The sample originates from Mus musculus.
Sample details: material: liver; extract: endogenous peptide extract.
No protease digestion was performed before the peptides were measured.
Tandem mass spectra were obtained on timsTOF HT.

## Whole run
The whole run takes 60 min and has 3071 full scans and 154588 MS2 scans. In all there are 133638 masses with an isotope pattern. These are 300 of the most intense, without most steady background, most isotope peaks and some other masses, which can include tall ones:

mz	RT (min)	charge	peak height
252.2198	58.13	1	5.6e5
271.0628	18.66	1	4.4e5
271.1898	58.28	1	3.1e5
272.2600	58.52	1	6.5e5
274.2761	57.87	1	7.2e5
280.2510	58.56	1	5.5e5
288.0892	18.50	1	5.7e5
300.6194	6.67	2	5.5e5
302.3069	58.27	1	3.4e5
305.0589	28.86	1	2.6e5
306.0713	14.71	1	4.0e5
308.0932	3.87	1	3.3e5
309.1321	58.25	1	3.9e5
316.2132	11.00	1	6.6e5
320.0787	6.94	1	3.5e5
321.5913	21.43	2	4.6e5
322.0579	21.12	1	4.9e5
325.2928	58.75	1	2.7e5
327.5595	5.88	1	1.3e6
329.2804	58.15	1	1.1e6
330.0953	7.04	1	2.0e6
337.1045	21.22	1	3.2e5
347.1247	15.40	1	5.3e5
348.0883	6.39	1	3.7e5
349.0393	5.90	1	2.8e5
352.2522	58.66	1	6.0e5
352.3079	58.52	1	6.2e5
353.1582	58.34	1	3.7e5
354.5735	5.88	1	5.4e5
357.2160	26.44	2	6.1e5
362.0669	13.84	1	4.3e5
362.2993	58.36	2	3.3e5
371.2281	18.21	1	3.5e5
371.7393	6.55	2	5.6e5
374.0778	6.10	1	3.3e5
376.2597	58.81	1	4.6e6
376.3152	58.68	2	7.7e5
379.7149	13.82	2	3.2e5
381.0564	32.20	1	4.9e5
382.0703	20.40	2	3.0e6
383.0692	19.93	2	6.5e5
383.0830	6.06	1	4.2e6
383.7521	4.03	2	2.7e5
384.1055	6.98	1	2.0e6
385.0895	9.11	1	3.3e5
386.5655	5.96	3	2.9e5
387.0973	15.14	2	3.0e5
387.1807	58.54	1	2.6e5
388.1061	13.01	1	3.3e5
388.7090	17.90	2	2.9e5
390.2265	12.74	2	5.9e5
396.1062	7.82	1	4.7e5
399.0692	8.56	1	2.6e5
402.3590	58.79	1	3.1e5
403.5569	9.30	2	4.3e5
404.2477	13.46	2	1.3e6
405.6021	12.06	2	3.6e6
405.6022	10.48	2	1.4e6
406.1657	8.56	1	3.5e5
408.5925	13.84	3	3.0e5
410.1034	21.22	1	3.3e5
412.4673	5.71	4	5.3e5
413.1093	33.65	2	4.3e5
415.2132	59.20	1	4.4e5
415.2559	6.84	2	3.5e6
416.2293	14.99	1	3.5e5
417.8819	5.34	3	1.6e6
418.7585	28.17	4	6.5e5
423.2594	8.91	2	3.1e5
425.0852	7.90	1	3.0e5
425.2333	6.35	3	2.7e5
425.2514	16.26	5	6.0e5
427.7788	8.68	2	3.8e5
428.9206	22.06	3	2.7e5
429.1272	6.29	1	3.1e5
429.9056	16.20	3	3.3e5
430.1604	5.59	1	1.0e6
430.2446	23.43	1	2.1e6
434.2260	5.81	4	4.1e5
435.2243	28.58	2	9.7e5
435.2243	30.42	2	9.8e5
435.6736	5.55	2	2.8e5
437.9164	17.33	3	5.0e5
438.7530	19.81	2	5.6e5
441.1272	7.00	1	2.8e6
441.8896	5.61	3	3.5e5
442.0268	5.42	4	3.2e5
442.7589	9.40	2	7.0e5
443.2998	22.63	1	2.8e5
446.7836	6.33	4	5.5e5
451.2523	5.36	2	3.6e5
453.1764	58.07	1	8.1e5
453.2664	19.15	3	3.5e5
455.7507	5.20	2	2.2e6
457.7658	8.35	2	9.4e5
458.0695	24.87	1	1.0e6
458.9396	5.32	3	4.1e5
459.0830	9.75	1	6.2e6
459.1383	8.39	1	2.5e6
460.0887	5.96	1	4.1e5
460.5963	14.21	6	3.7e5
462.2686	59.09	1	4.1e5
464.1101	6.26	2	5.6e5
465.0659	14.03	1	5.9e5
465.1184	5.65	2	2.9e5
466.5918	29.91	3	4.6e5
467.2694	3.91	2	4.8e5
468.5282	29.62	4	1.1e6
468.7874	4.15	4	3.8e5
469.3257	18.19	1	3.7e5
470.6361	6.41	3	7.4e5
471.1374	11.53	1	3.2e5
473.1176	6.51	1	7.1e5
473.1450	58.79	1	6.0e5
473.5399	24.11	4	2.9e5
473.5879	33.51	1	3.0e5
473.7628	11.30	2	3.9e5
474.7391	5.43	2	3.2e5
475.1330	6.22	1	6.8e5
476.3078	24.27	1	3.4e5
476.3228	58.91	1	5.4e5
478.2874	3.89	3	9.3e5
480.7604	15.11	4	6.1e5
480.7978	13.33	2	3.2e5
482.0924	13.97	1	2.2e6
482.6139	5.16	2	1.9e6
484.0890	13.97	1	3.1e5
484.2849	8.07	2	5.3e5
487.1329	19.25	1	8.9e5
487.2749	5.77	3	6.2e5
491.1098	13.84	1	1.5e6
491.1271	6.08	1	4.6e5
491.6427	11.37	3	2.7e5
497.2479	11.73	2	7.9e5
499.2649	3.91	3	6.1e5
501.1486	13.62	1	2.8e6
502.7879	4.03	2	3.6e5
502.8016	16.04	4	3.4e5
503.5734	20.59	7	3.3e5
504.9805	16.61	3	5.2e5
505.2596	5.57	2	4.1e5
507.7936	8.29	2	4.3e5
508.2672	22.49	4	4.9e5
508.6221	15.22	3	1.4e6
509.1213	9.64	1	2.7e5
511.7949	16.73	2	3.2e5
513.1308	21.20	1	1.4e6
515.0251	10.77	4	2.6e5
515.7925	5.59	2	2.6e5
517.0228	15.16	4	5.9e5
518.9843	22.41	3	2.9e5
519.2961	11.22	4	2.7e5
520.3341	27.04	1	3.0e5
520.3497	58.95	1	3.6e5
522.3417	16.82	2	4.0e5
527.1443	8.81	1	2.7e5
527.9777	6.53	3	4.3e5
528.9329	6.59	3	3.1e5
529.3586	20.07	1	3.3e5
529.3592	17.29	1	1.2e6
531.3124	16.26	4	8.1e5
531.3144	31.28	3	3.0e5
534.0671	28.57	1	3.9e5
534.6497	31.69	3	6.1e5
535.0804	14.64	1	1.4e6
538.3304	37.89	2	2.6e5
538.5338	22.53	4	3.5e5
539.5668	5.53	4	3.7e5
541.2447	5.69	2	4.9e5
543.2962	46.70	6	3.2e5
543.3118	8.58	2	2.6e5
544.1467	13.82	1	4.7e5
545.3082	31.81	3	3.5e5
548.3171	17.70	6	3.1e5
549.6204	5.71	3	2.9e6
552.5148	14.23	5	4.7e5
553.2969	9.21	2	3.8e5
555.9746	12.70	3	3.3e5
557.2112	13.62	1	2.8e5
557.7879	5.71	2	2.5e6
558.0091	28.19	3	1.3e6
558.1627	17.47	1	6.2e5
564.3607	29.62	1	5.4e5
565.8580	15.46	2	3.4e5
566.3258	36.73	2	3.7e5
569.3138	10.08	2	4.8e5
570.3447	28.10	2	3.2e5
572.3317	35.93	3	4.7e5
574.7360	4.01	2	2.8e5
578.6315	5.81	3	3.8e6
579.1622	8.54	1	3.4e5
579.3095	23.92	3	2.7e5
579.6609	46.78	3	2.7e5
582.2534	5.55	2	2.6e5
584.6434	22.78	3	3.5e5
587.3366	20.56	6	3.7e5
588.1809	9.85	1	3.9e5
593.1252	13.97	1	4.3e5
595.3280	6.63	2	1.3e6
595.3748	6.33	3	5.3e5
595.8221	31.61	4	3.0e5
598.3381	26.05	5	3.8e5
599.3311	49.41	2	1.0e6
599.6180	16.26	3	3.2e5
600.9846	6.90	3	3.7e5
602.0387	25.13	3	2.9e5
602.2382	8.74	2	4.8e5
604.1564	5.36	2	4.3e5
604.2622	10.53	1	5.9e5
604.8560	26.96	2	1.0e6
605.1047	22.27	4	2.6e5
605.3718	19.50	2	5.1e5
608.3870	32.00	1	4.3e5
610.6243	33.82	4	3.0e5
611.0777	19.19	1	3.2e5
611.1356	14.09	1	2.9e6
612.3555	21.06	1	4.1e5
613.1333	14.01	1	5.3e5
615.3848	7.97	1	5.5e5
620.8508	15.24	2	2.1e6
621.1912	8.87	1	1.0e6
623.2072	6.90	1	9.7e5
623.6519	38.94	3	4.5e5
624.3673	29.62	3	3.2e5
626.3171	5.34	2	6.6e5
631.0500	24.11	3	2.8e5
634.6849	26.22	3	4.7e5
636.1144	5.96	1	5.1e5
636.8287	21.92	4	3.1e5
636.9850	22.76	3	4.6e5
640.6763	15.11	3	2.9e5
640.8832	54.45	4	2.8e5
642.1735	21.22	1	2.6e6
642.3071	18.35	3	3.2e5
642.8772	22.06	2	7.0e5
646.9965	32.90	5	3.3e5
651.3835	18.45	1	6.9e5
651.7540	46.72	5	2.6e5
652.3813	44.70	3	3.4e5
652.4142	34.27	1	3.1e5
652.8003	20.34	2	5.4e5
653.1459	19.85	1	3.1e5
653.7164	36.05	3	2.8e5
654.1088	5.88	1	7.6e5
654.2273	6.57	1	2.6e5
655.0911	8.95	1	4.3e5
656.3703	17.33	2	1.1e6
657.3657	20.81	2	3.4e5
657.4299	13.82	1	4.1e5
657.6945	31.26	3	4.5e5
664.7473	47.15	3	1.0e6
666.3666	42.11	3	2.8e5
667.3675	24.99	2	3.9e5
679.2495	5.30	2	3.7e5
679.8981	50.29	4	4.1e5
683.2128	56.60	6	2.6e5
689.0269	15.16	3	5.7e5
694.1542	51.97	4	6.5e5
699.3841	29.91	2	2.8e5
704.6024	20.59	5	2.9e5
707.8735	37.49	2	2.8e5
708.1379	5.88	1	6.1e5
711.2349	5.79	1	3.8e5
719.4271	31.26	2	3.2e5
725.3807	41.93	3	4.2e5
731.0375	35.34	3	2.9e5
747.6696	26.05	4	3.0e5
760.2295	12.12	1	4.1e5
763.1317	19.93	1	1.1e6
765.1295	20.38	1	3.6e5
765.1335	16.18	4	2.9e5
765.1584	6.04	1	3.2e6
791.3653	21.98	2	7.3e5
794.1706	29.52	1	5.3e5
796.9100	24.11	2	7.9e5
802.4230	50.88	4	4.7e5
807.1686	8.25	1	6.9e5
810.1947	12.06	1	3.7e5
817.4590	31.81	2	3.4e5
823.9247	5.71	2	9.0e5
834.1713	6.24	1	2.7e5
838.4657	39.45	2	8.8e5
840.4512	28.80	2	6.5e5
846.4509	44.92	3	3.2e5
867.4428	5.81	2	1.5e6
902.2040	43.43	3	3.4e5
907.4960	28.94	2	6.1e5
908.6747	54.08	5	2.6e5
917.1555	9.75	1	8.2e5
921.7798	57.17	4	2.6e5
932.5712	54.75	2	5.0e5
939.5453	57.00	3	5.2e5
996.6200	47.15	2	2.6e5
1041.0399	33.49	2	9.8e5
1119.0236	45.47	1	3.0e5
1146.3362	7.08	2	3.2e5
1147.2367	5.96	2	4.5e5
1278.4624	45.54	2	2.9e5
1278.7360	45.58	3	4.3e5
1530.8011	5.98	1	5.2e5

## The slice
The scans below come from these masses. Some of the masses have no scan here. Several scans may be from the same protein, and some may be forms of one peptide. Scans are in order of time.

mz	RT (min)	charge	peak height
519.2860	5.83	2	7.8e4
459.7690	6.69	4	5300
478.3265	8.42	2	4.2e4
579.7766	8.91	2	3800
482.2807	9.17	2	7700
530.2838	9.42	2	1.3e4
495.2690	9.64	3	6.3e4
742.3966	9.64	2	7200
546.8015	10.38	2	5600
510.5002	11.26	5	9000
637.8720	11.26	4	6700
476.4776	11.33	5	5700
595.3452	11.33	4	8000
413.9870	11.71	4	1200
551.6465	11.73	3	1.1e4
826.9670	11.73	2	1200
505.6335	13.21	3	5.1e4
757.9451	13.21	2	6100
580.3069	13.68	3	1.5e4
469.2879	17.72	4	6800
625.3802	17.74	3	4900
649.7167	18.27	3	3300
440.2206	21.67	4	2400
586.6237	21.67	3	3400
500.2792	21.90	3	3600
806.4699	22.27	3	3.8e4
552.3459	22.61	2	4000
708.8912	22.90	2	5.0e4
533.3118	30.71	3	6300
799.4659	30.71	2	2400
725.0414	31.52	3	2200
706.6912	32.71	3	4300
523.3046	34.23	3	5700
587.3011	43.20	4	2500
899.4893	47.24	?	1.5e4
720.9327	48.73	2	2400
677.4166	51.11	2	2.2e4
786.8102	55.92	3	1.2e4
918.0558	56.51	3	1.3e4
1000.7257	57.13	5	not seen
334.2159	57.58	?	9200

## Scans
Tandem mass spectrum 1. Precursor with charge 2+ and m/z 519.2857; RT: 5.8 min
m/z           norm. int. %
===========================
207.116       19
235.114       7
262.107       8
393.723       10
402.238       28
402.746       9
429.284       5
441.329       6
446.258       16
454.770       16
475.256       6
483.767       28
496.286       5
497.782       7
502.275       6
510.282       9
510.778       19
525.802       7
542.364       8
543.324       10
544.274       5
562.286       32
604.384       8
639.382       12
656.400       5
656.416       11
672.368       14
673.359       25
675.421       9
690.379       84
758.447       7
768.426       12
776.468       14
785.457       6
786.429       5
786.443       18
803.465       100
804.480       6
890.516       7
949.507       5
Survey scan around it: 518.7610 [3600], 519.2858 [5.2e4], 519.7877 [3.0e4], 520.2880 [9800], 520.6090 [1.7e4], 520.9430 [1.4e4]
Peak annotations: 262.107 y2 +NE; 562.286 y5 +KAT; 690.379 y6 +K; 803.465 y7 +L; 402.238 y7 2+; 483.767 y8 2+ +Y; 604.384 b5; 675.421 b6 +A; 776.468 b7 +T; 890.516 b8 +N; 544.274 y5-H2O; 672.368 y6-H2O; 673.359 y6-NH3; 785.457 y7-H2O; 393.723 y7-NH3 2+; 949.507 y8-NH3; 475.256 y8-NH3 2+; 207.116 a2; 510.282 p-H2O 2+; 510.778 p-NH3 2+; 429.284 KKAT internal
Best candidate: AYLKKATNE (prob. 0.99)
Source protein: Cytochrome c, somatic (Cycs, P62897)

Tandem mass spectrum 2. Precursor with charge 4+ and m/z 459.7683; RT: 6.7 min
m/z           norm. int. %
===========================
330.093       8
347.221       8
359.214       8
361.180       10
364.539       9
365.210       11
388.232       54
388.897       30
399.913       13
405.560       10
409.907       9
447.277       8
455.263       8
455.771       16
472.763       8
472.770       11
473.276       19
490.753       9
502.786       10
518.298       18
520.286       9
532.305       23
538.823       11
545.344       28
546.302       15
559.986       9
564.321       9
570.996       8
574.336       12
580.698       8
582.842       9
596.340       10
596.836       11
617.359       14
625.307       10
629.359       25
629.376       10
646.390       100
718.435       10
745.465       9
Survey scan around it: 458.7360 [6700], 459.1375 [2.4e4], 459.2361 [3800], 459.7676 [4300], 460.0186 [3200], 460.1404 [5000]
Peak annotations: 545.344 y4; 646.390 y5 +T; 745.465 y6 +V; 596.836 y10 2+; 472.770 b9 2+; 546.302 b10 2+ +F; 364.539 b10 3+; 629.359 y5-NH3; 455.263 p-H2O 4+
Best candidate: SGKRKSGKDFVTERLK (prob. 0.90)
Source protein: Phosphomevalonate kinase (Pmvk, Q9D1G2)

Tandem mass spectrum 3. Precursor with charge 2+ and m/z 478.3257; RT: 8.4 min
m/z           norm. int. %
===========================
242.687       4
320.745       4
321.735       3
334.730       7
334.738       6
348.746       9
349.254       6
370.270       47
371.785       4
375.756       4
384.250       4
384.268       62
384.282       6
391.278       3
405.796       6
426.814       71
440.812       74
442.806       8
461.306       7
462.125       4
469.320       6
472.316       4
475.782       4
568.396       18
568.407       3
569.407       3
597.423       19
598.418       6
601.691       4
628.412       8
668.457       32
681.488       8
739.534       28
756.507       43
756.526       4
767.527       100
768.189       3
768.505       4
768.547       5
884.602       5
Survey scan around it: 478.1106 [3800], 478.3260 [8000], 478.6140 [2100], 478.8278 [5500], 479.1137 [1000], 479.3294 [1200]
Peak annotations: 472.316 y5; 628.412 y6 +R; 756.507 y7 +K; 884.602 y8 +K; 442.806 y8 2+; 597.423 b5; 668.457 b6 +A; 334.730 b6 2+; 767.527 b7 +V; 384.268 b7 2+; 440.812 b8 2+ +I; 375.756 b7-NH3 2+; 739.534 a7; 469.320 p-H2O 2+
Best candidate: AKKRIAVIG (prob. 0.99)
Source protein: Flavin-containing monooxygenase 5 (Fmo5, P97872)

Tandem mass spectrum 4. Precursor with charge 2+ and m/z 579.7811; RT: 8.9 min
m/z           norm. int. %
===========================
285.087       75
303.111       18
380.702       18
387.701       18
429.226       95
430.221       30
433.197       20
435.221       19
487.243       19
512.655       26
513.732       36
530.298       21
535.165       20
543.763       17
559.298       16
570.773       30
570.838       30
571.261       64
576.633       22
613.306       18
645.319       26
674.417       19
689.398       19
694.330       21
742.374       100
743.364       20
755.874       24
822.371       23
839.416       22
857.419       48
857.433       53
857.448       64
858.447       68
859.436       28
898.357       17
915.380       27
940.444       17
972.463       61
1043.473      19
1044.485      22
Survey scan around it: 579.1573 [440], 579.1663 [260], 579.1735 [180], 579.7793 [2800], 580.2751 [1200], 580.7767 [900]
Peak annotations: 380.702 y7 2+; 857.433 y8 +P; 429.226 y8 2+; 972.463 y9 +D; 915.380 b8; 1043.473 b9 +K; 742.374 y7-H2O; 743.364 y7-NH3; 839.416 y8-H2O; 898.357 b8-NH3; 513.732 b9-NH3 2+; 570.773 p-H2O 2+; 571.261 p-NH3 2+; 1044.485 b9 iso1
Best candidate: WDPDKTGDKP (prob. 0.99)
Source protein: Succinate dehydrogenase [ubiquinone] iron-sulfur subunit, mitochondrial (Sdhb, Q9CQA3)

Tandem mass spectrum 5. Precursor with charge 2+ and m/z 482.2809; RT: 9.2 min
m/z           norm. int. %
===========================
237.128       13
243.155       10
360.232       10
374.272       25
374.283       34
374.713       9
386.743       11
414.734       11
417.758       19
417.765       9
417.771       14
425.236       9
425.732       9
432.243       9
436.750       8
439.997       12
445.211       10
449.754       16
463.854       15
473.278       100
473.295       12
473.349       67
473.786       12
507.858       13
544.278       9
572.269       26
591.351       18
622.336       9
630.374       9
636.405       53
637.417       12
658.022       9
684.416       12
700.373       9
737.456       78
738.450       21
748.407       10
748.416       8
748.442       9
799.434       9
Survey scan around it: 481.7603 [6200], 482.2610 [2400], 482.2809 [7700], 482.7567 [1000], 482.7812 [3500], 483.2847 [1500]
Peak annotations: 374.272 y3 +KVK; 473.349 y4 +V; 636.405 y5 +Y; 737.456 y6 +T; 417.758 y7 2+ +P; 360.232 y6-H2O 2+; 572.269 b5-H2O; 700.373 b6-H2O; 799.434 b7-H2O; 473.278 p-H2O 2+
Best candidate: EPTYVKVK (prob. 0.99)
Source protein: Cytochrome c oxidase subunit 1 (Mtco1, P00397)

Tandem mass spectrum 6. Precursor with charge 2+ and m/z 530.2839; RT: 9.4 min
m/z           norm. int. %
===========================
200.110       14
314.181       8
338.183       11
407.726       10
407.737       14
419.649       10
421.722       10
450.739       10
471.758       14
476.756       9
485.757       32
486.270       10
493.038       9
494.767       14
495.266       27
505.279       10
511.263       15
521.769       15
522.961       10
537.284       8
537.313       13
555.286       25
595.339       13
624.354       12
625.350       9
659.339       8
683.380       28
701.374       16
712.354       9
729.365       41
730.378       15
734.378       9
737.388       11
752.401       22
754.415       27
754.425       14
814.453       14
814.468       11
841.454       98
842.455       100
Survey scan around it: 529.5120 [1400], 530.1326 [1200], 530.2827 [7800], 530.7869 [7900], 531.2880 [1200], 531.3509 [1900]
Peak annotations: 555.286 y5; 683.380 y6 +K; 754.425 y7 +A; 841.454 y8 +S; 494.767 y9 2+ +F; 505.279 b5; 729.365 b7 +SH; 842.455 b8 +I; 421.722 b8 2+; 485.757 b9 2+ +Q; 537.284 y5-H2O; 737.388 y7-NH3; 712.354 b7-NH3; 476.756 b9-H2O 2+; 701.374 a7; 814.453 a8; 521.769 p-NH3 2+; 338.183 SHI internal
Best candidate: AFSAKSHIQA (prob. 0.99)
Source protein: Translocon-associated protein subunit delta (Ssr4, Q62186)

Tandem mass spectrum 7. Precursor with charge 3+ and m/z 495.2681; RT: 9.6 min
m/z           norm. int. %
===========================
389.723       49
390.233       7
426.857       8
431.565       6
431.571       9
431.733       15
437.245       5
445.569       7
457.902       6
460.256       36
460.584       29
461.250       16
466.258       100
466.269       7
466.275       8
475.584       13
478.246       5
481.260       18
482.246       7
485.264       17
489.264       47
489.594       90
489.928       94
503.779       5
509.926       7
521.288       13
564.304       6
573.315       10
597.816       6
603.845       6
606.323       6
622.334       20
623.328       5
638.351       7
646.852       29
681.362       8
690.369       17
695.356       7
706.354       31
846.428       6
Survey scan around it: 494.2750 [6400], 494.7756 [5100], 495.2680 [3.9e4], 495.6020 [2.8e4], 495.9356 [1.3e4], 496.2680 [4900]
Peak annotations: 521.288 y4; 622.334 y5 +T; 389.723 y6 2+ +R; 503.779 y8 2+ +LD; 437.245 y10 3+ +FR; 466.258 y11 3+ +S; 478.246 b4; 706.354 b6 +LD; 431.733 b7 2+ +R; 646.852 y10-NH3 2+; 690.369 y11-NH3 2+; 573.315 b5-H2O; 681.362 b11-NH3 2+; 489.264 p-H2O 3+; 489.594 p-NH3 3+; 489.928 p-NH3 3+ iso1
Best candidate: SSFRLDRTKMRS (prob. 0.90)
Source protein: Carbonic anhydrase 5A, mitochondrial (Ca5a, P23589)

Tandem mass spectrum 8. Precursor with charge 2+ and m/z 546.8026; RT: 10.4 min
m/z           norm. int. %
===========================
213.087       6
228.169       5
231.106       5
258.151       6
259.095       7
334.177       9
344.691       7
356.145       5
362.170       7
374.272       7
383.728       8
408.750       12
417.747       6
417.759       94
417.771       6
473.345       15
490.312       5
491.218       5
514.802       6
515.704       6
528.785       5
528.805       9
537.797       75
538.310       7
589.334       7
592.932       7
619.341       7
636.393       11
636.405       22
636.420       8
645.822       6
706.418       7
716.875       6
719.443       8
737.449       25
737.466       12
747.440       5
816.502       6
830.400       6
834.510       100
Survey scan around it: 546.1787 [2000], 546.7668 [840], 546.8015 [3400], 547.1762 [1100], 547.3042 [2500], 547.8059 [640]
Relative to scan 5, the neutral mass is about 129.04 Da heavier. The peaks in common include scan 5's y3, y4, y5, y6 and y7 2+.
Peak annotations: 374.272 y3 +KVK; 473.345 y4 +V; 636.405 y5 +Y; 737.449 y6 +T; 834.510 y7 +P; 417.759 y7 2+; 259.095 b2 +EE; 356.145 b3 +P; 228.169 y2-H2O; 719.443 y6-H2O; 816.502 y7-H2O; 408.750 y7-H2O 2+; 830.400 b7-NH3; 537.797 p-H2O 2+; 362.170 PTY internal; 491.218 EPTY internal; 589.334 PTYVK internal
Best candidate: EEPTYVKVK (prob. 0.99)
Source protein: Cytochrome c oxidase subunit 1 (Mtco1, P00397)

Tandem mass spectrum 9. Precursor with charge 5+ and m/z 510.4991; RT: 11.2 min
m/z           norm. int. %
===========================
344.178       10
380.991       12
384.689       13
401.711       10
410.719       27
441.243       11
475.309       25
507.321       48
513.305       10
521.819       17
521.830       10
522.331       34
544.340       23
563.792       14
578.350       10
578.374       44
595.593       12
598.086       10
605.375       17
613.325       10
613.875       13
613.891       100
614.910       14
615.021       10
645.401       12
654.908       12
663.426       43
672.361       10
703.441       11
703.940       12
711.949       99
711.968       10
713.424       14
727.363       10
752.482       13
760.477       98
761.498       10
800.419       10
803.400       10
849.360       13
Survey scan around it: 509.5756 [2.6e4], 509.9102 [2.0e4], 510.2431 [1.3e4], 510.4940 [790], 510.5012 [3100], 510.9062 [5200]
Peak annotations: 521.830 y9 2+; 578.374 y10 2+ +L; 613.891 y11 2+ +A; 663.426 y12 2+ +V; 711.949 y13 2+ +P; 760.477 y14 2+ +P; 507.321 y14 3+; 800.419 b7; 563.792 b10 2+ +TQP; 605.375 y11-NH3 2+; 654.908 y12-NH3 2+; 703.441 y13-NH3 2+; 703.940 y13-NH3 2+ iso1
Best candidate: VADKKEETQPPVALKKEGIRRVG (prob. 0.90)
Source protein: SERPINE1 mRNA-binding protein 1 (Serbp1, Q9CY58)

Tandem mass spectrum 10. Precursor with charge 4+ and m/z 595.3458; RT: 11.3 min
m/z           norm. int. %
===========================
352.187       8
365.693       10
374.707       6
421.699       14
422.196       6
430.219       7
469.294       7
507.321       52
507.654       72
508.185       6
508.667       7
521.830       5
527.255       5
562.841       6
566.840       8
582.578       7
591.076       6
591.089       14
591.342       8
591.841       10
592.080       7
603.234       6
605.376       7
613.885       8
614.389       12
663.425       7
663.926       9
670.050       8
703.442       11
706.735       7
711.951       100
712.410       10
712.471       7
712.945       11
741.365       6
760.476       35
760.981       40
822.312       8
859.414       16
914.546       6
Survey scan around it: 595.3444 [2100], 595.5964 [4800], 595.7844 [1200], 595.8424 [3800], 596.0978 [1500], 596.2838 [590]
Against scan 9, the neutral mass is about 170.11 Da lighter. The peaks in common include scan 9's y9 2+, y11 2+, y12 2+, y13 2+, y14 2+ and y14 3+.
Peak annotations: 914.546 y8; 521.830 y9 2+ +K; 613.885 y11 2+ +AL; 663.425 y12 2+ +V; 711.951 y13 2+ +P; 760.476 y14 2+ +P; 507.321 y14 3+; 712.410 y19 3+; 859.414 b7; 430.219 b7 2+; 527.255 b9 2+ +PP; 605.376 y11-NH3 2+; 703.442 y13-NH3 2+; 421.699 b7-NH3 2+; 591.089 p-NH3 4+; 507.654 y14 3+ iso1; 591.342 p-NH3 4+ iso1; 614.389 y11 2+ iso1; 663.926 y12 2+ iso1; 760.981 y14 2+ iso1
Best candidate: DKKEETQPPVALKKEGIRRVG (prob. 0.90)
Source protein: SERPINE1 mRNA-binding protein 1 (Serbp1, Q9CY58)

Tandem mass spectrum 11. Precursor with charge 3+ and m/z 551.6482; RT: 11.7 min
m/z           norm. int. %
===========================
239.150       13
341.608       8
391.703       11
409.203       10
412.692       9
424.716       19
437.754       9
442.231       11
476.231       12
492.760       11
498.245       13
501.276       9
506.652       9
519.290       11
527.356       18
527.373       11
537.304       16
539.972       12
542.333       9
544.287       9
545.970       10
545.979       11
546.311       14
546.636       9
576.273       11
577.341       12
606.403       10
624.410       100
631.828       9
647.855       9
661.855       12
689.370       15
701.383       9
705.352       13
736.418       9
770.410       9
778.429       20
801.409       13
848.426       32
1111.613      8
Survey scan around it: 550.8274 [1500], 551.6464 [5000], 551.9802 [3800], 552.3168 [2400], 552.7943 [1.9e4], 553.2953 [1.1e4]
Peak annotations: 527.356 y5; 624.410 y6 +P; 1111.613 y10; 542.333 b5; 661.855 b12 2+; 391.703 b7-H2O 2+; 442.231 b8-H2O 2+; 545.970 p-NH3 3+
Best candidate: VADKKEETQPPVALK (prob. 0.90)
Source protein: SERPINE1 mRNA-binding protein 1 (Serbp1, Q9CY58)

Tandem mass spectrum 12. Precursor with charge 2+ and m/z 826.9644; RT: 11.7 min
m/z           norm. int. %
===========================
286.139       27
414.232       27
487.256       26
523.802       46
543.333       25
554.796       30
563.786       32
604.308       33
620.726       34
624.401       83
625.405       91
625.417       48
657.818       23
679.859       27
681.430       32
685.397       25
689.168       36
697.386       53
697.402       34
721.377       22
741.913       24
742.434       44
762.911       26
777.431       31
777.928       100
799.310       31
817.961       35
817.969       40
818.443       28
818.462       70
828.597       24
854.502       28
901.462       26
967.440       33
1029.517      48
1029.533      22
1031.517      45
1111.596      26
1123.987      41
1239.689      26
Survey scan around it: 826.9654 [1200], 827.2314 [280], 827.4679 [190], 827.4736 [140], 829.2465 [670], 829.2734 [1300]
Peak annotations: 624.401 y6; 1111.596 y10; 1239.689 y11 +K; 741.913 y13 2+ +DK; 777.431 y14 2+ +A; 286.139 b3 +VAD; 414.232 b4 +K; 901.462 b8; 1029.517 b9 +Q; 563.786 b10 2+ +P; 817.961 p-H2O 2+; 818.443 p-NH3 2+
Best candidate: VADKKEETQPPVALK (prob. 0.99)
Source protein: SERPINE1 mRNA-binding protein 1 (Serbp1, Q9CY58)

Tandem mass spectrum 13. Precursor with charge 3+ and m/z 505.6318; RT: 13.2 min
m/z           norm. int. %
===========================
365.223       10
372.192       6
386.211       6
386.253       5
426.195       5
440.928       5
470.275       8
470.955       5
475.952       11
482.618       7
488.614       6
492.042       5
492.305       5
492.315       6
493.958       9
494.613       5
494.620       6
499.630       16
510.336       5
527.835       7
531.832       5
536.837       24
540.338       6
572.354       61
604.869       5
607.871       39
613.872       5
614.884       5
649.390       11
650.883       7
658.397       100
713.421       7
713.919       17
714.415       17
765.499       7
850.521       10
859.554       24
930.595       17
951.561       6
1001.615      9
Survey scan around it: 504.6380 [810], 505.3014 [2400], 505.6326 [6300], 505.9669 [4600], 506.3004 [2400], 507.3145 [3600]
Peak annotations: 365.223 y3 +KFA; 859.554 y7; 930.595 y8 +A; 1001.615 y9 +A; 536.837 y10 2+ +A; 572.354 y11 2+ +A; 607.871 y12 2+ +A; 658.397 y13 2+ +T; 372.192 b4; 713.421 b14 2+; 649.390 y13-H2O 2+; 713.919 y14-NH3 2+; 426.195 b5-NH3; 499.630 p-H2O 3+; 714.415 y14-NH3 2+ iso1
Best candidate: AQTAAAAAPRIKKFA (prob. 0.99)
Source protein: Succinate dehydrogenase [ubiquinone] iron-sulfur subunit, mitochondrial (Sdhb, Q9CQA3)

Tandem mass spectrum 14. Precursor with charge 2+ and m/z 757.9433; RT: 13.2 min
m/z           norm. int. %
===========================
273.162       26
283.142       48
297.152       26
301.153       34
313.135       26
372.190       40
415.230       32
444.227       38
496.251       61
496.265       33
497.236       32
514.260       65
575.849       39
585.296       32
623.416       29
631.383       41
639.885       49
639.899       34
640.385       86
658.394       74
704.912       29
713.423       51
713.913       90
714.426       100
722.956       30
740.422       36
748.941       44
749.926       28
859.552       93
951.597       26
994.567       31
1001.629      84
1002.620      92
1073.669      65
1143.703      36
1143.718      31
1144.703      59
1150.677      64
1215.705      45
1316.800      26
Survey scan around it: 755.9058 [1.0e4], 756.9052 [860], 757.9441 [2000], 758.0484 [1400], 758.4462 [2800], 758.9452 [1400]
The same neutral mass as scan 13, in a different charge state and at about the same time. Shared peaks include scan 13's b4, b14 2+, y7, y9 and y13 2+.
Peak annotations: 859.552 y7; 1001.629 y9 +AA; 1143.703 y11 +AA; 658.394 y13 2+ +TA; 301.153 b3 +AQT; 372.190 b4 +A; 514.260 b6 +AA; 585.296 b7 +A; 1150.677 b12; 575.849 b12 2+; 639.885 b13 2+ +K; 713.423 b14 2+ +F; 713.913 y14-NH3 2+; 283.142 b3-H2O; 496.251 b6-H2O; 497.236 b6-NH3; 631.383 b13-NH3 2+; 704.912 b14-NH3 2+; 748.941 p-H2O 2+
Best candidate: AQTAAAAAPRIKKFA (prob. 0.99)
Source protein: Succinate dehydrogenase [ubiquinone] iron-sulfur subunit, mitochondrial (Sdhb, Q9CQA3)

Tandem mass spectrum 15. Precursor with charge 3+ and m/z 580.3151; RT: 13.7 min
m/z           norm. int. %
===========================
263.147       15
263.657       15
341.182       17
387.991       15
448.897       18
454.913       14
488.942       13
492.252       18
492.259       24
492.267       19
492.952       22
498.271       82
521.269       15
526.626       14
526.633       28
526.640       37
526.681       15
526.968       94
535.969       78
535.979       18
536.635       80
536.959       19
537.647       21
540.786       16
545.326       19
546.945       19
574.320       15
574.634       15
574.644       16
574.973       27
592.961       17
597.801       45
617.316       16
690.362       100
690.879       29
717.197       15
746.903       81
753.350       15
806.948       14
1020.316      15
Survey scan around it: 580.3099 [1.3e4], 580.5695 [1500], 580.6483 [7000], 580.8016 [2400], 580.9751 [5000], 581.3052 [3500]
Peak annotations: 545.326 y5; 263.147 b4 2+; 597.801 b10 2+; 690.362 b12 2+ +GK; 746.903 b13 2+ +L; 617.316 b11-H2O 2+; 574.634 p-NH3 3+; 574.973 p-NH3 3+ iso1
Best candidate: RRPDQQLQGDGKLID (prob. 0.90)
Source protein: SERPINE1 mRNA-binding protein 1 (Serbp1, Q9CY58)

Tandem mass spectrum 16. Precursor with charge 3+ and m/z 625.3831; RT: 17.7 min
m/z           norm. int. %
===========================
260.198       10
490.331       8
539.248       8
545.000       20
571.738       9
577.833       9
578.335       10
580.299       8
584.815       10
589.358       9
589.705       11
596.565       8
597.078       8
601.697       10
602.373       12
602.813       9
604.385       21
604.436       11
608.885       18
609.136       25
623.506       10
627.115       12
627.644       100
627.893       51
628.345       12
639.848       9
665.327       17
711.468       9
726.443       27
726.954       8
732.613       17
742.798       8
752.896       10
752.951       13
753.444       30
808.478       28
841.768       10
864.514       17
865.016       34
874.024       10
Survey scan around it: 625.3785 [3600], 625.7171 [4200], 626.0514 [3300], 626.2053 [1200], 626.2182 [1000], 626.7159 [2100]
Peak annotations: 260.198 y2 +LK; 752.951 y13 2+; 545.000 y14 3+ +K; 577.833 b11 2+; 726.443 b14 2+ +LIA; 864.514 b16 2+ +YL; 808.478 y14-NH3 2+; 865.016 y15-NH3 2+; 578.335 b11 2+ iso1
Best candidate: AGIKKKGERADLIAYLK (prob. 0.90)
Source protein: Cytochrome c, somatic (Cycs, P62897)

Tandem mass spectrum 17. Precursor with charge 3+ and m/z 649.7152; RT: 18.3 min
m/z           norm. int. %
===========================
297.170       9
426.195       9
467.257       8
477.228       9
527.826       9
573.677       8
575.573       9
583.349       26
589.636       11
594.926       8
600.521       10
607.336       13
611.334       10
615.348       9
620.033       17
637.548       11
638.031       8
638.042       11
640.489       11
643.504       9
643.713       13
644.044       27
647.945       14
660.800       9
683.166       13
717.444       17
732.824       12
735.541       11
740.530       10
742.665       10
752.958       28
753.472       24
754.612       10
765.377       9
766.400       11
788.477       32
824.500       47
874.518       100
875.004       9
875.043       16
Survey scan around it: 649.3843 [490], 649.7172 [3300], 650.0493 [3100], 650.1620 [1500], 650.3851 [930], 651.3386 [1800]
Against scan 13, this peptide measures about 432.25 Da heavier. Shifted by that mass, divided by the ion's charge: that scan's y10 2+ to 752.958 (y13 2+ here), y11 2+ to 788.477 (y14 2+ here), y13 2+ to 874.518 (y16 2+ here).
Peak annotations: 717.444 y12 2+; 752.958 y13 2+ +A; 788.477 y14 2+ +A; 874.518 y16 2+ +TA; 583.349 y16 3+; 426.195 b5-NH3; 643.713 p-H2O 3+; 644.044 p-NH3 3+
Best candidate: AQTAAAAAPRIKKFAIYR (prob. 0.60)
Source protein: Succinate dehydrogenase [ubiquinone] iron-sulfur subunit, mitochondrial (Sdhb, Q9CQA3), if the peptide is right

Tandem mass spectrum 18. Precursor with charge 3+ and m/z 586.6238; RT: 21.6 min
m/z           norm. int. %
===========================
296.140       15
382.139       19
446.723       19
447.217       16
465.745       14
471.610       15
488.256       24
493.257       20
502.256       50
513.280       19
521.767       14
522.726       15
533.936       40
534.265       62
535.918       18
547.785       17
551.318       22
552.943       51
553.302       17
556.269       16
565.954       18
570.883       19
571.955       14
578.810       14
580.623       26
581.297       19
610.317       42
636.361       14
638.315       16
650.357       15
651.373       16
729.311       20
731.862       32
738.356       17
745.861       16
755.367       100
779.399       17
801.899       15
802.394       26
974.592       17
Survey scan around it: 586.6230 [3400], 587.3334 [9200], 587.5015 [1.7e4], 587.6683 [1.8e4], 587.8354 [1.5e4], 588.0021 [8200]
Peak annotations: 755.367 y6; 446.723 y7 2+ +H; 731.862 y12 2+; 533.936 y13 3+ +H; 552.943 y14 3+ +G; 296.140 b3 +TGH; 502.256 b9 2+; 801.899 b14 2+; 493.257 b9-H2O 2+; 521.767 b10-H2O 2+; 580.623 p-H2O 3+; 382.139 HED internal; 802.394 b14 2+ iso1
Best candidate: TGHEDKVVHGWWGIH (prob. 0.90)
Source protein: Starch-binding domain-containing protein 1 (Stbd1, Q8C7E7)

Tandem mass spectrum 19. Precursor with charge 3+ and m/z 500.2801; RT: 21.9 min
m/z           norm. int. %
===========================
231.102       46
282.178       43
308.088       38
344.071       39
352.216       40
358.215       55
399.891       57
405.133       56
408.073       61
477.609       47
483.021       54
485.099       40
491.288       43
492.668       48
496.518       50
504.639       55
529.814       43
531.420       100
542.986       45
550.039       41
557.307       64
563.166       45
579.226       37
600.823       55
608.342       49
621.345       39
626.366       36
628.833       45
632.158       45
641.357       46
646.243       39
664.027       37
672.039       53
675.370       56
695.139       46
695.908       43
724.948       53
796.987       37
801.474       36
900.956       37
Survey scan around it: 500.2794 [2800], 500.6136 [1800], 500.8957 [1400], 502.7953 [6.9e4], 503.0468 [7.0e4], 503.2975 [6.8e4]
Peak annotations: 626.366 y5; 557.307 y9 2+; 621.345 y10 2+ +K
Best candidate: GSIKMNNKPLFLH (prob. 0.90)
Source protein: Tensin-1 (Tns1, E9Q0S6)

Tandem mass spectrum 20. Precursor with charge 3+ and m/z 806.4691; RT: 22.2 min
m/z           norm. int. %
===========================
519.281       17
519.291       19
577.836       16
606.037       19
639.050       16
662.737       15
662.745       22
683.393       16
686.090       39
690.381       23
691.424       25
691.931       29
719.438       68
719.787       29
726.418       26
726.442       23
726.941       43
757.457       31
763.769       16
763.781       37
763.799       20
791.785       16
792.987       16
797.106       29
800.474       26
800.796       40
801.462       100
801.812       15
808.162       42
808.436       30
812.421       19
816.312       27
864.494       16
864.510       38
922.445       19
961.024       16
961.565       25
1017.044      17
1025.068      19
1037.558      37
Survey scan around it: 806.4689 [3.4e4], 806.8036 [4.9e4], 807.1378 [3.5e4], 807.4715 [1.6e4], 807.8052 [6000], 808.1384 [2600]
Against scan 16, this peptide measures about 543.26 Da heavier. Shared peaks include scan 16's b11 2+, b14 2+ and b16 2+.
Peak annotations: 690.381 y6; 1037.558 y9 +AYL; 519.281 y9 2+; 763.781 y20 3+; 577.836 b11 2+; 726.442 b14 2+ +LIA; 864.510 b16 2+ +YL; 800.474 p-H2O 3+; 800.796 p-NH3 3+
Best candidate: AGIKKKGERADLIAYLKKATNE (prob. 0.60)
Source protein: Cytochrome c, somatic (Cycs, P62897), if the peptide is right

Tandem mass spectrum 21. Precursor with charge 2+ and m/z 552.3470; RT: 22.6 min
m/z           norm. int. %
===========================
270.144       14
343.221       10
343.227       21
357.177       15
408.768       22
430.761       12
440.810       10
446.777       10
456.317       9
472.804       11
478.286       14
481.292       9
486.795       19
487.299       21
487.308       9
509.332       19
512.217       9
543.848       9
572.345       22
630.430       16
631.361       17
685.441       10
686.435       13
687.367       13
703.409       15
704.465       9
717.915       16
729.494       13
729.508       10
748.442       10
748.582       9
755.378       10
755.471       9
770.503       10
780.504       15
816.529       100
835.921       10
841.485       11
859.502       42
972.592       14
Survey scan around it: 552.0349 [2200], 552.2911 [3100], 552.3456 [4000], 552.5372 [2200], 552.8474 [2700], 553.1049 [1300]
Peak annotations: 630.430 y5; 729.494 y6 +V; 816.529 y7 +S; 408.768 y7 2+; 859.502 b8; 972.592 b9 +L; 486.795 b9 2+; 456.317 y4-H2O; 270.144 b3-H2O; 357.177 b4-H2O; 841.485 b8-H2O; 478.286 b9-NH3 2+; 487.299 b9 2+ iso1
Best candidate: SSLSVRTKLL (prob. 0.99)
Source protein: Ethylmalonyl-CoA decarboxylase (Echdc1, Q9D9V3)

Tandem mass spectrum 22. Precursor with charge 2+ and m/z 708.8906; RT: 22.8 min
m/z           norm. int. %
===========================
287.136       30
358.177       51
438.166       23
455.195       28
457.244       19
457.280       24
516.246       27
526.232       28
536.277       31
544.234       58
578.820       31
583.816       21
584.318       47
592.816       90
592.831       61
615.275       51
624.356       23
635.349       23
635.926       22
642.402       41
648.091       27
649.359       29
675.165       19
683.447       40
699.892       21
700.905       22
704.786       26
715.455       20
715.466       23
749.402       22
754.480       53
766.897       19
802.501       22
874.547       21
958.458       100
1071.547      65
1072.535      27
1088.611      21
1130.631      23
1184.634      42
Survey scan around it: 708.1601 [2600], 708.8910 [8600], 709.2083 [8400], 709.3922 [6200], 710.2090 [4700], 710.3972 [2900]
Peak annotations: 715.466 y7; 802.501 y8 +S; 1130.631 y12; 287.136 b3 +ASQ; 358.177 b4 +A; 544.234 b6 +DA; 615.275 b7 +A; 958.458 b11; 1071.547 b12 +I; 536.277 b12 2+; 1184.634 b13 +L; 592.816 b13 2+; 649.359 b14 2+ +I; 455.195 b5-H2O; 526.232 b6-H2O; 583.816 b13-H2O 2+; 699.892 p-H2O 2+
Best candidate: ASQADAASGKAILIT (prob. 0.99)
Source protein: D-beta-hydroxybutyrate dehydrogenase, mitochondrial (Bdh1, Q80XN0)

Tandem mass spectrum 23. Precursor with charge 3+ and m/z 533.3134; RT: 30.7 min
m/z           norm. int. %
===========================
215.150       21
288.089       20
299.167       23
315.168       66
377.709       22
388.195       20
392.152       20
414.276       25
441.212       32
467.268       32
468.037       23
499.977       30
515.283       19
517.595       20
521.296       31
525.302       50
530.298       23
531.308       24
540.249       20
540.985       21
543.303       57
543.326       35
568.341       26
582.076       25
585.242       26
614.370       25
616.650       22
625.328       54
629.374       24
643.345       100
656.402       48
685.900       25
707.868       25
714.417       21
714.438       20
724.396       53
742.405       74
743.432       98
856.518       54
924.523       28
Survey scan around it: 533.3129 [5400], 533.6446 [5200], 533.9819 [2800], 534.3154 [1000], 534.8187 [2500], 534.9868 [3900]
Peak annotations: 414.276 y4; 656.402 y6 +LE; 743.432 y7 +S; 856.518 y8 +I; 643.345 b7; 742.405 b8 +V; 525.302 y5-H2O; 467.268 b5-H2O; 625.328 b7-H2O; 724.396 b8-H2O; 924.523 b10-H2O; 714.417 a8; 315.168 EGK internal
Best candidate: EKLGGSAVISLEGKPL (prob. 0.90)
Source protein: Cofilin-1 (Cfl1, P18760)

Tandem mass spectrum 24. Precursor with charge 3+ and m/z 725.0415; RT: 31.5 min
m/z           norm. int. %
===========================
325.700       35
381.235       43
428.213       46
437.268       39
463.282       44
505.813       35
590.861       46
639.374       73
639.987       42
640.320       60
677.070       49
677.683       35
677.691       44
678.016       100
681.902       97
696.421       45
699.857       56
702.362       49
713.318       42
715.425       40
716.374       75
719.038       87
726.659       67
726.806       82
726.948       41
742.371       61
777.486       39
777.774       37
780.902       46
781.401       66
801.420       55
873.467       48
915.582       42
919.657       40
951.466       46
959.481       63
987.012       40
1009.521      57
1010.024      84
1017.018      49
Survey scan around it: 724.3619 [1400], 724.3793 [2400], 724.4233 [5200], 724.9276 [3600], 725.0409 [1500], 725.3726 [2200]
Peak annotations: 716.374 y12 2+; 780.902 y13 2+ +E; 873.467 y15 2+ +GK; 959.481 y17 2+ +GD; 639.987 y17 3+; 677.683 y18 3+ +L; 428.213 b5; 742.371 b8 +GKE; 1009.521 b19 2+; 719.038 p-H2O 3+; 640.320 y17 3+ iso1; 781.401 y13 2+ iso1; 1010.024 b19 2+ iso1
Best candidate: AALGDGKEPEGIFSRVVQYH (prob. 0.90)
Source protein: Large ribosomal subunit protein bL20m (Mrpl20, Q9CQL4)

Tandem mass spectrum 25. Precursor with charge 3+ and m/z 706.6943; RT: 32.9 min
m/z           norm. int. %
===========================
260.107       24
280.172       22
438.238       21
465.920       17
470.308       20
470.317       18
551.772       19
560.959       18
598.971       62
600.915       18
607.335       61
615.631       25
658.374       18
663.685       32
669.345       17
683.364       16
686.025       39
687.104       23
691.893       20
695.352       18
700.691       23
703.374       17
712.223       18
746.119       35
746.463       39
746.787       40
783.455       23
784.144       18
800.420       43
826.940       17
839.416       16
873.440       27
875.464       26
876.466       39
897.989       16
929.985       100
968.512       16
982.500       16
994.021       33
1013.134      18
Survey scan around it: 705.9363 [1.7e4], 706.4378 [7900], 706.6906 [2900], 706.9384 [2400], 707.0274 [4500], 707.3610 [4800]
Peak annotations: 875.464 y7; 438.238 y7 2+; 607.335 y11 2+; 873.440 y15 2+; 929.985 y16 2+ +I; 994.021 y17 2+ +Q; 260.107 b2 +MQ; 897.989 y16-CH4SO 2+; 700.691 p-H2O 3+
Best candidate: MQIM(ox)THFPGAISDKIYIH (prob. 0.90)
Source protein: D-beta-hydroxybutyrate dehydrogenase, mitochondrial (Bdh1, Q80XN0)

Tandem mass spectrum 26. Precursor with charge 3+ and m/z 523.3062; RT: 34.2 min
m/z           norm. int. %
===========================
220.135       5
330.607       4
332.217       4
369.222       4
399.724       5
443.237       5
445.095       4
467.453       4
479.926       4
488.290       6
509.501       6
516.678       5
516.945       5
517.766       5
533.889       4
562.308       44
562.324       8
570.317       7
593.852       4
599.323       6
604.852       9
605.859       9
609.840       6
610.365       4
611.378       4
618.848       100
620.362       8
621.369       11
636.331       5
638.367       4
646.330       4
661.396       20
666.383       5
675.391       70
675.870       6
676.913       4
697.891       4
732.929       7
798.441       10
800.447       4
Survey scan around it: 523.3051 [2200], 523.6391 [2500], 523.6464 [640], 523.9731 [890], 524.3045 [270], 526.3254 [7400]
Peak annotations: 332.217 y3 +LLS; 798.441 b7; 399.724 b7 2+; 562.308 b10 2+ +PID; 618.848 b11 2+ +L; 675.391 b12 2+ +L; 697.891 y13-NH3 2+; 609.840 b11-H2O 2+; 666.383 b12-H2O 2+
Best candidate: RVGKHGYPIDLLLS (prob. 0.90)
Source protein: Flavin-containing monooxygenase 5 (Fmo5, P97872)

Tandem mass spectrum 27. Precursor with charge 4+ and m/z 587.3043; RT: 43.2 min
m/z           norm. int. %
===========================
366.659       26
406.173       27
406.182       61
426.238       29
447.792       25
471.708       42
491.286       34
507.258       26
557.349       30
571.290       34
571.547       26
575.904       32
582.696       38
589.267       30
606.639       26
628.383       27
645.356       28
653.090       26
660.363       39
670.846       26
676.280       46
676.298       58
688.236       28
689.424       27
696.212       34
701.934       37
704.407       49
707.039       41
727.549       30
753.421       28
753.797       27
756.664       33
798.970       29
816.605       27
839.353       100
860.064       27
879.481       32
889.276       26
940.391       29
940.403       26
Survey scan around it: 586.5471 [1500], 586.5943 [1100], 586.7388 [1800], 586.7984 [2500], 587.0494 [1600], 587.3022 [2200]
Peak annotations: 426.238 y3 +LFF; 491.286 y8 2+; 879.481 y15 2+; 676.280 b5; 839.353 b6 +Y; 940.403 b7 +T
Best candidate: MWRDSYTPTQVAEKVKLFF (prob. 0.90)
Source protein: Glutamine-dependent NAD(+) synthetase (Nadsyn1, Q711T7)

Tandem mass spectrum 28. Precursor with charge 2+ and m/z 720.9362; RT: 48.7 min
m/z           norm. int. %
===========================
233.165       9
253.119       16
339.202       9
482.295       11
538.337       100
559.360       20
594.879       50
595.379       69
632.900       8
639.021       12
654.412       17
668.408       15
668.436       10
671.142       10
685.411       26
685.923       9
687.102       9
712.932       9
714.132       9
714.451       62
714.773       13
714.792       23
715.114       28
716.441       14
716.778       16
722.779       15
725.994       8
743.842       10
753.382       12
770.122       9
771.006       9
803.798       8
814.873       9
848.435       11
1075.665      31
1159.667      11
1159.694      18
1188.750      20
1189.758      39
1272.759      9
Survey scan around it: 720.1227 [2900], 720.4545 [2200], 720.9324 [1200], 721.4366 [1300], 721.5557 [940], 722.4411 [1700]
Peak annotations: 253.119 y2 +FS; 1159.694 y11; 1272.759 y12 +L; 685.411 y13 2+ +P; 339.202 b4; 1075.665 b11; 538.337 b11 2+; 1188.750 b12 +L; 594.879 b12 2+; 668.408 b13 2+ +F; 595.379 b12 2+ iso1
Best candidate: APLGASPRLVLLFS (prob. 0.99)
Source protein: Phosphomevalonate kinase (Pmvk, Q9D1G2)

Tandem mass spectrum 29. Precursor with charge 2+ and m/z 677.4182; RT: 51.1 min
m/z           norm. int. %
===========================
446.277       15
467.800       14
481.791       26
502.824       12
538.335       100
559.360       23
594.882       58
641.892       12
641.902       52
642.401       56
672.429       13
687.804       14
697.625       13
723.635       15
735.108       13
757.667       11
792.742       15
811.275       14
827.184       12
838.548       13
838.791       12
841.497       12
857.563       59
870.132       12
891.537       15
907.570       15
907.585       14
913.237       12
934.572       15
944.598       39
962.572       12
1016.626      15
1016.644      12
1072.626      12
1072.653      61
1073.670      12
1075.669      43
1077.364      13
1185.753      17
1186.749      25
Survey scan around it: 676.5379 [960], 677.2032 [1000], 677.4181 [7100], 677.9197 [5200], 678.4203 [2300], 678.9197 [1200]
Against scan 28, this peptide measures about 87.04 Da lighter. The peaks in common include scan 28's b11, b11 2+ and b12 2+. Shifted by that mass, divided by the ion's charge: that scan's y11 to 1072.653 (y10 here), y13 2+ to 641.902 (y12 2+ here).
Peak annotations: 857.563 y7; 944.598 y8 +S; 1072.653 y10 +GA; 1185.753 y11 +L; 641.902 y12 2+ +P; 962.572 b10; 481.791 b10 2+; 1075.669 b11 +L; 538.335 b11 2+; 594.882 b12 2+ +L; 642.401 y12 2+ iso1; 1186.749 y11 iso1
Best candidate: APLGASPRLVLLF (prob. 0.99)
Source protein: Phosphomevalonate kinase (Pmvk, Q9D1G2)

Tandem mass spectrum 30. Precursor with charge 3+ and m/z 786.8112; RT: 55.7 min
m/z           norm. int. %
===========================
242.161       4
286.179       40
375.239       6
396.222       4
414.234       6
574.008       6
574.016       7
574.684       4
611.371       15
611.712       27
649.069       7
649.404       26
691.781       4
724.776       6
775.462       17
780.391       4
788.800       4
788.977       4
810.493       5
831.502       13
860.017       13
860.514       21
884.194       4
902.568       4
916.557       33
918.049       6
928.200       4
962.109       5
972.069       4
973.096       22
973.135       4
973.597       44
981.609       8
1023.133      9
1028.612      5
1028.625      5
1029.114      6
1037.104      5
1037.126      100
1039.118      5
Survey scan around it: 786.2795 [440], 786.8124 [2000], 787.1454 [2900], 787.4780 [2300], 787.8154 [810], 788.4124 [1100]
Peak annotations: 286.179 y3 +PLG; 414.234 y4 +Q; 375.239 b3 +KVF; 831.502 b15 2+; 860.017 b16 2+ +G; 916.557 b17 2+ +L; 973.096 b18 2+ +I; 1037.126 b19 2+ +Q; 396.222 y4-H2O; 1028.612 b19-NH3 2+; 860.514 b16 2+ iso1; 973.597 b18 2+ iso1; 1029.114 b19-NH3 2+ iso1
Best candidate: KVFPPNLEKPTLAIIGLIQPLG (prob. 0.90)
Source protein: Flavin-containing monooxygenase 5 (Fmo5, P97872)

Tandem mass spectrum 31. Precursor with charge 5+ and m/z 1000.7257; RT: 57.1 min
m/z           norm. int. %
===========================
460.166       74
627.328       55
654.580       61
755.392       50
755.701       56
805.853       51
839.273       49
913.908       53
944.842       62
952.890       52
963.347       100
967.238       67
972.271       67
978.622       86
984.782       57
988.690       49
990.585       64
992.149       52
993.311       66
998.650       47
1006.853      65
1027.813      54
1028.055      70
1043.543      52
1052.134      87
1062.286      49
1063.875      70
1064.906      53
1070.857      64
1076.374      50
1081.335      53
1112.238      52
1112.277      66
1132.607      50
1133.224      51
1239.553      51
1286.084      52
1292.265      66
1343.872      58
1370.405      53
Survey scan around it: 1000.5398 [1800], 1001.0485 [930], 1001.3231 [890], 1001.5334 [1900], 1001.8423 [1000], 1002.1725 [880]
Peak annotations: nothing assigned
Best candidate: no confident match

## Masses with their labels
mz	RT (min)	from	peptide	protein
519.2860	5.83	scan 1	AYLKKATNE	Cycs
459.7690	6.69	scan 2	SGKRKSGKDFVTERLK	Pmvk
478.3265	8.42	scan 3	AKKRIAVIG	Fmo5
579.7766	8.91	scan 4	WDPDKTGDKP	Sdhb
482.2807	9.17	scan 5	EPTYVKVK	Mtco1
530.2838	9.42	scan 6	AFSAKSHIQA	Ssr4
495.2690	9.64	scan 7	SSFRLDRTKMRS	Ca5a
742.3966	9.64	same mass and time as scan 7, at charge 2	SSFRLDRTKMRS	Ca5a
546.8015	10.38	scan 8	EEPTYVKVK	Mtco1
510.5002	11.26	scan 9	VADKKEETQPPVALKKEGIRRVG	Serbp1
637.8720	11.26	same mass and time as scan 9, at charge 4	VADKKEETQPPVALKKEGIRRVG	Serbp1
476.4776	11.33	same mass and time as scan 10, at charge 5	DKKEETQPPVALKKEGIRRVG	Serbp1
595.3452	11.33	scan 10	DKKEETQPPVALKKEGIRRVG	Serbp1
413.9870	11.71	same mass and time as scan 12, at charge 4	VADKKEETQPPVALK	Serbp1
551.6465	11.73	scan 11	VADKKEETQPPVALK	Serbp1
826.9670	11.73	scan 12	VADKKEETQPPVALK	Serbp1
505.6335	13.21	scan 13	AQTAAAAAPRIKKFA	Sdhb
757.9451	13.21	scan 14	AQTAAAAAPRIKKFA	Sdhb
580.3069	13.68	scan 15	RRPDQQLQGDGKLID	Serbp1
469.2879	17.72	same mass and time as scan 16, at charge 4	AGIKKKGERADLIAYLK	Cycs
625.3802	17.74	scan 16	AGIKKKGERADLIAYLK	Cycs
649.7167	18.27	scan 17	AQTAAAAAPRIKKFAIYR (uncertain)	Sdhb, if the peptide is right
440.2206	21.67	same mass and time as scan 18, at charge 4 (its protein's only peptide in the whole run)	TGHEDKVVHGWWGIH	Stbd1 (rests on one peptide)
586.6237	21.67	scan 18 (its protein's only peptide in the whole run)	TGHEDKVVHGWWGIH	Stbd1 (rests on one peptide)
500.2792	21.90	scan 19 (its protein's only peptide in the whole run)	GSIKMNNKPLFLH	Tns1 (rests on one peptide)
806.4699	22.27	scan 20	AGIKKKGERADLIAYLKKATNE (uncertain)	Cycs, if the peptide is right
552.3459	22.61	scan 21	SSLSVRTKLL	Echdc1
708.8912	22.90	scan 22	ASQADAASGKAILIT	Bdh1
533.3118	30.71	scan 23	EKLGGSAVISLEGKPL	Cfl1
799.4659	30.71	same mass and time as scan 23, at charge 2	EKLGGSAVISLEGKPL	Cfl1
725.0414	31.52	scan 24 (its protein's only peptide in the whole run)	AALGDGKEPEGIFSRVVQYH	Mrpl20 (rests on one peptide)
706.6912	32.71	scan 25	MQIM(ox)THFPGAISDKIYIH	Bdh1
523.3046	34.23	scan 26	RVGKHGYPIDLLLS	Fmo5
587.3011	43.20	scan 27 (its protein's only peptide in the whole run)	MWRDSYTPTQVAEKVKLFF	Nadsyn1 (rests on one peptide)
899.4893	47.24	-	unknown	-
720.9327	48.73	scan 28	APLGASPRLVLLFS	Pmvk
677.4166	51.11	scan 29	APLGASPRLVLLF	Pmvk
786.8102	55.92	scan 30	KVFPPNLEKPTLAIIGLIQPLG	Fmo5
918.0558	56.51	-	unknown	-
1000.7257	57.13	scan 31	unknown	-
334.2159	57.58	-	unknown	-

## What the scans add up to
- Scans 1 and 16: 2 peptides of Cytochrome c, somatic (Cycs, P62897). These scans cover residues 84-105 of its 105 residues. Scan 20 may belong here too.
- Scans 2, 28 and 29: 3 peptides of Phosphomevalonate kinase (Pmvk, Q9D1G2). These scans cover residues 2-30 of its 192 residues.
- Scans 3, 26 and 30: 3 peptides of Flavin-containing monooxygenase 5 (Fmo5, P97872). These scans cover residues 2-10, 224-237 and 355-376 of its 533 residues.
- Scans 4, 13 and 14: 2 peptides of Succinate dehydrogenase [ubiquinone] iron-sulfur subunit, mitochondrial (Sdhb, Q9CQA3). These scans cover residues 31-45 and 49-58 of its 282 residues. Scan 17 may belong here too.
- Scans 5 and 8: 2 peptides of Cytochrome c oxidase subunit 1 (Mtco1, P00397). These scans cover residues 506-514 of its 514 residues.
- Scans 9, 10, 11, 12 and 15: 4 peptides of SERPINE1 mRNA-binding protein 1 (Serbp1, Q9CY58). These scans cover residues 88-125 of its 407 residues.
- Scans 22 and 25: 2 peptides of D-beta-hydroxybutyrate dehydrogenase, mitochondrial (Bdh1, Q80XN0). These scans cover residues 47-61 and 326-343 of its 343 residues.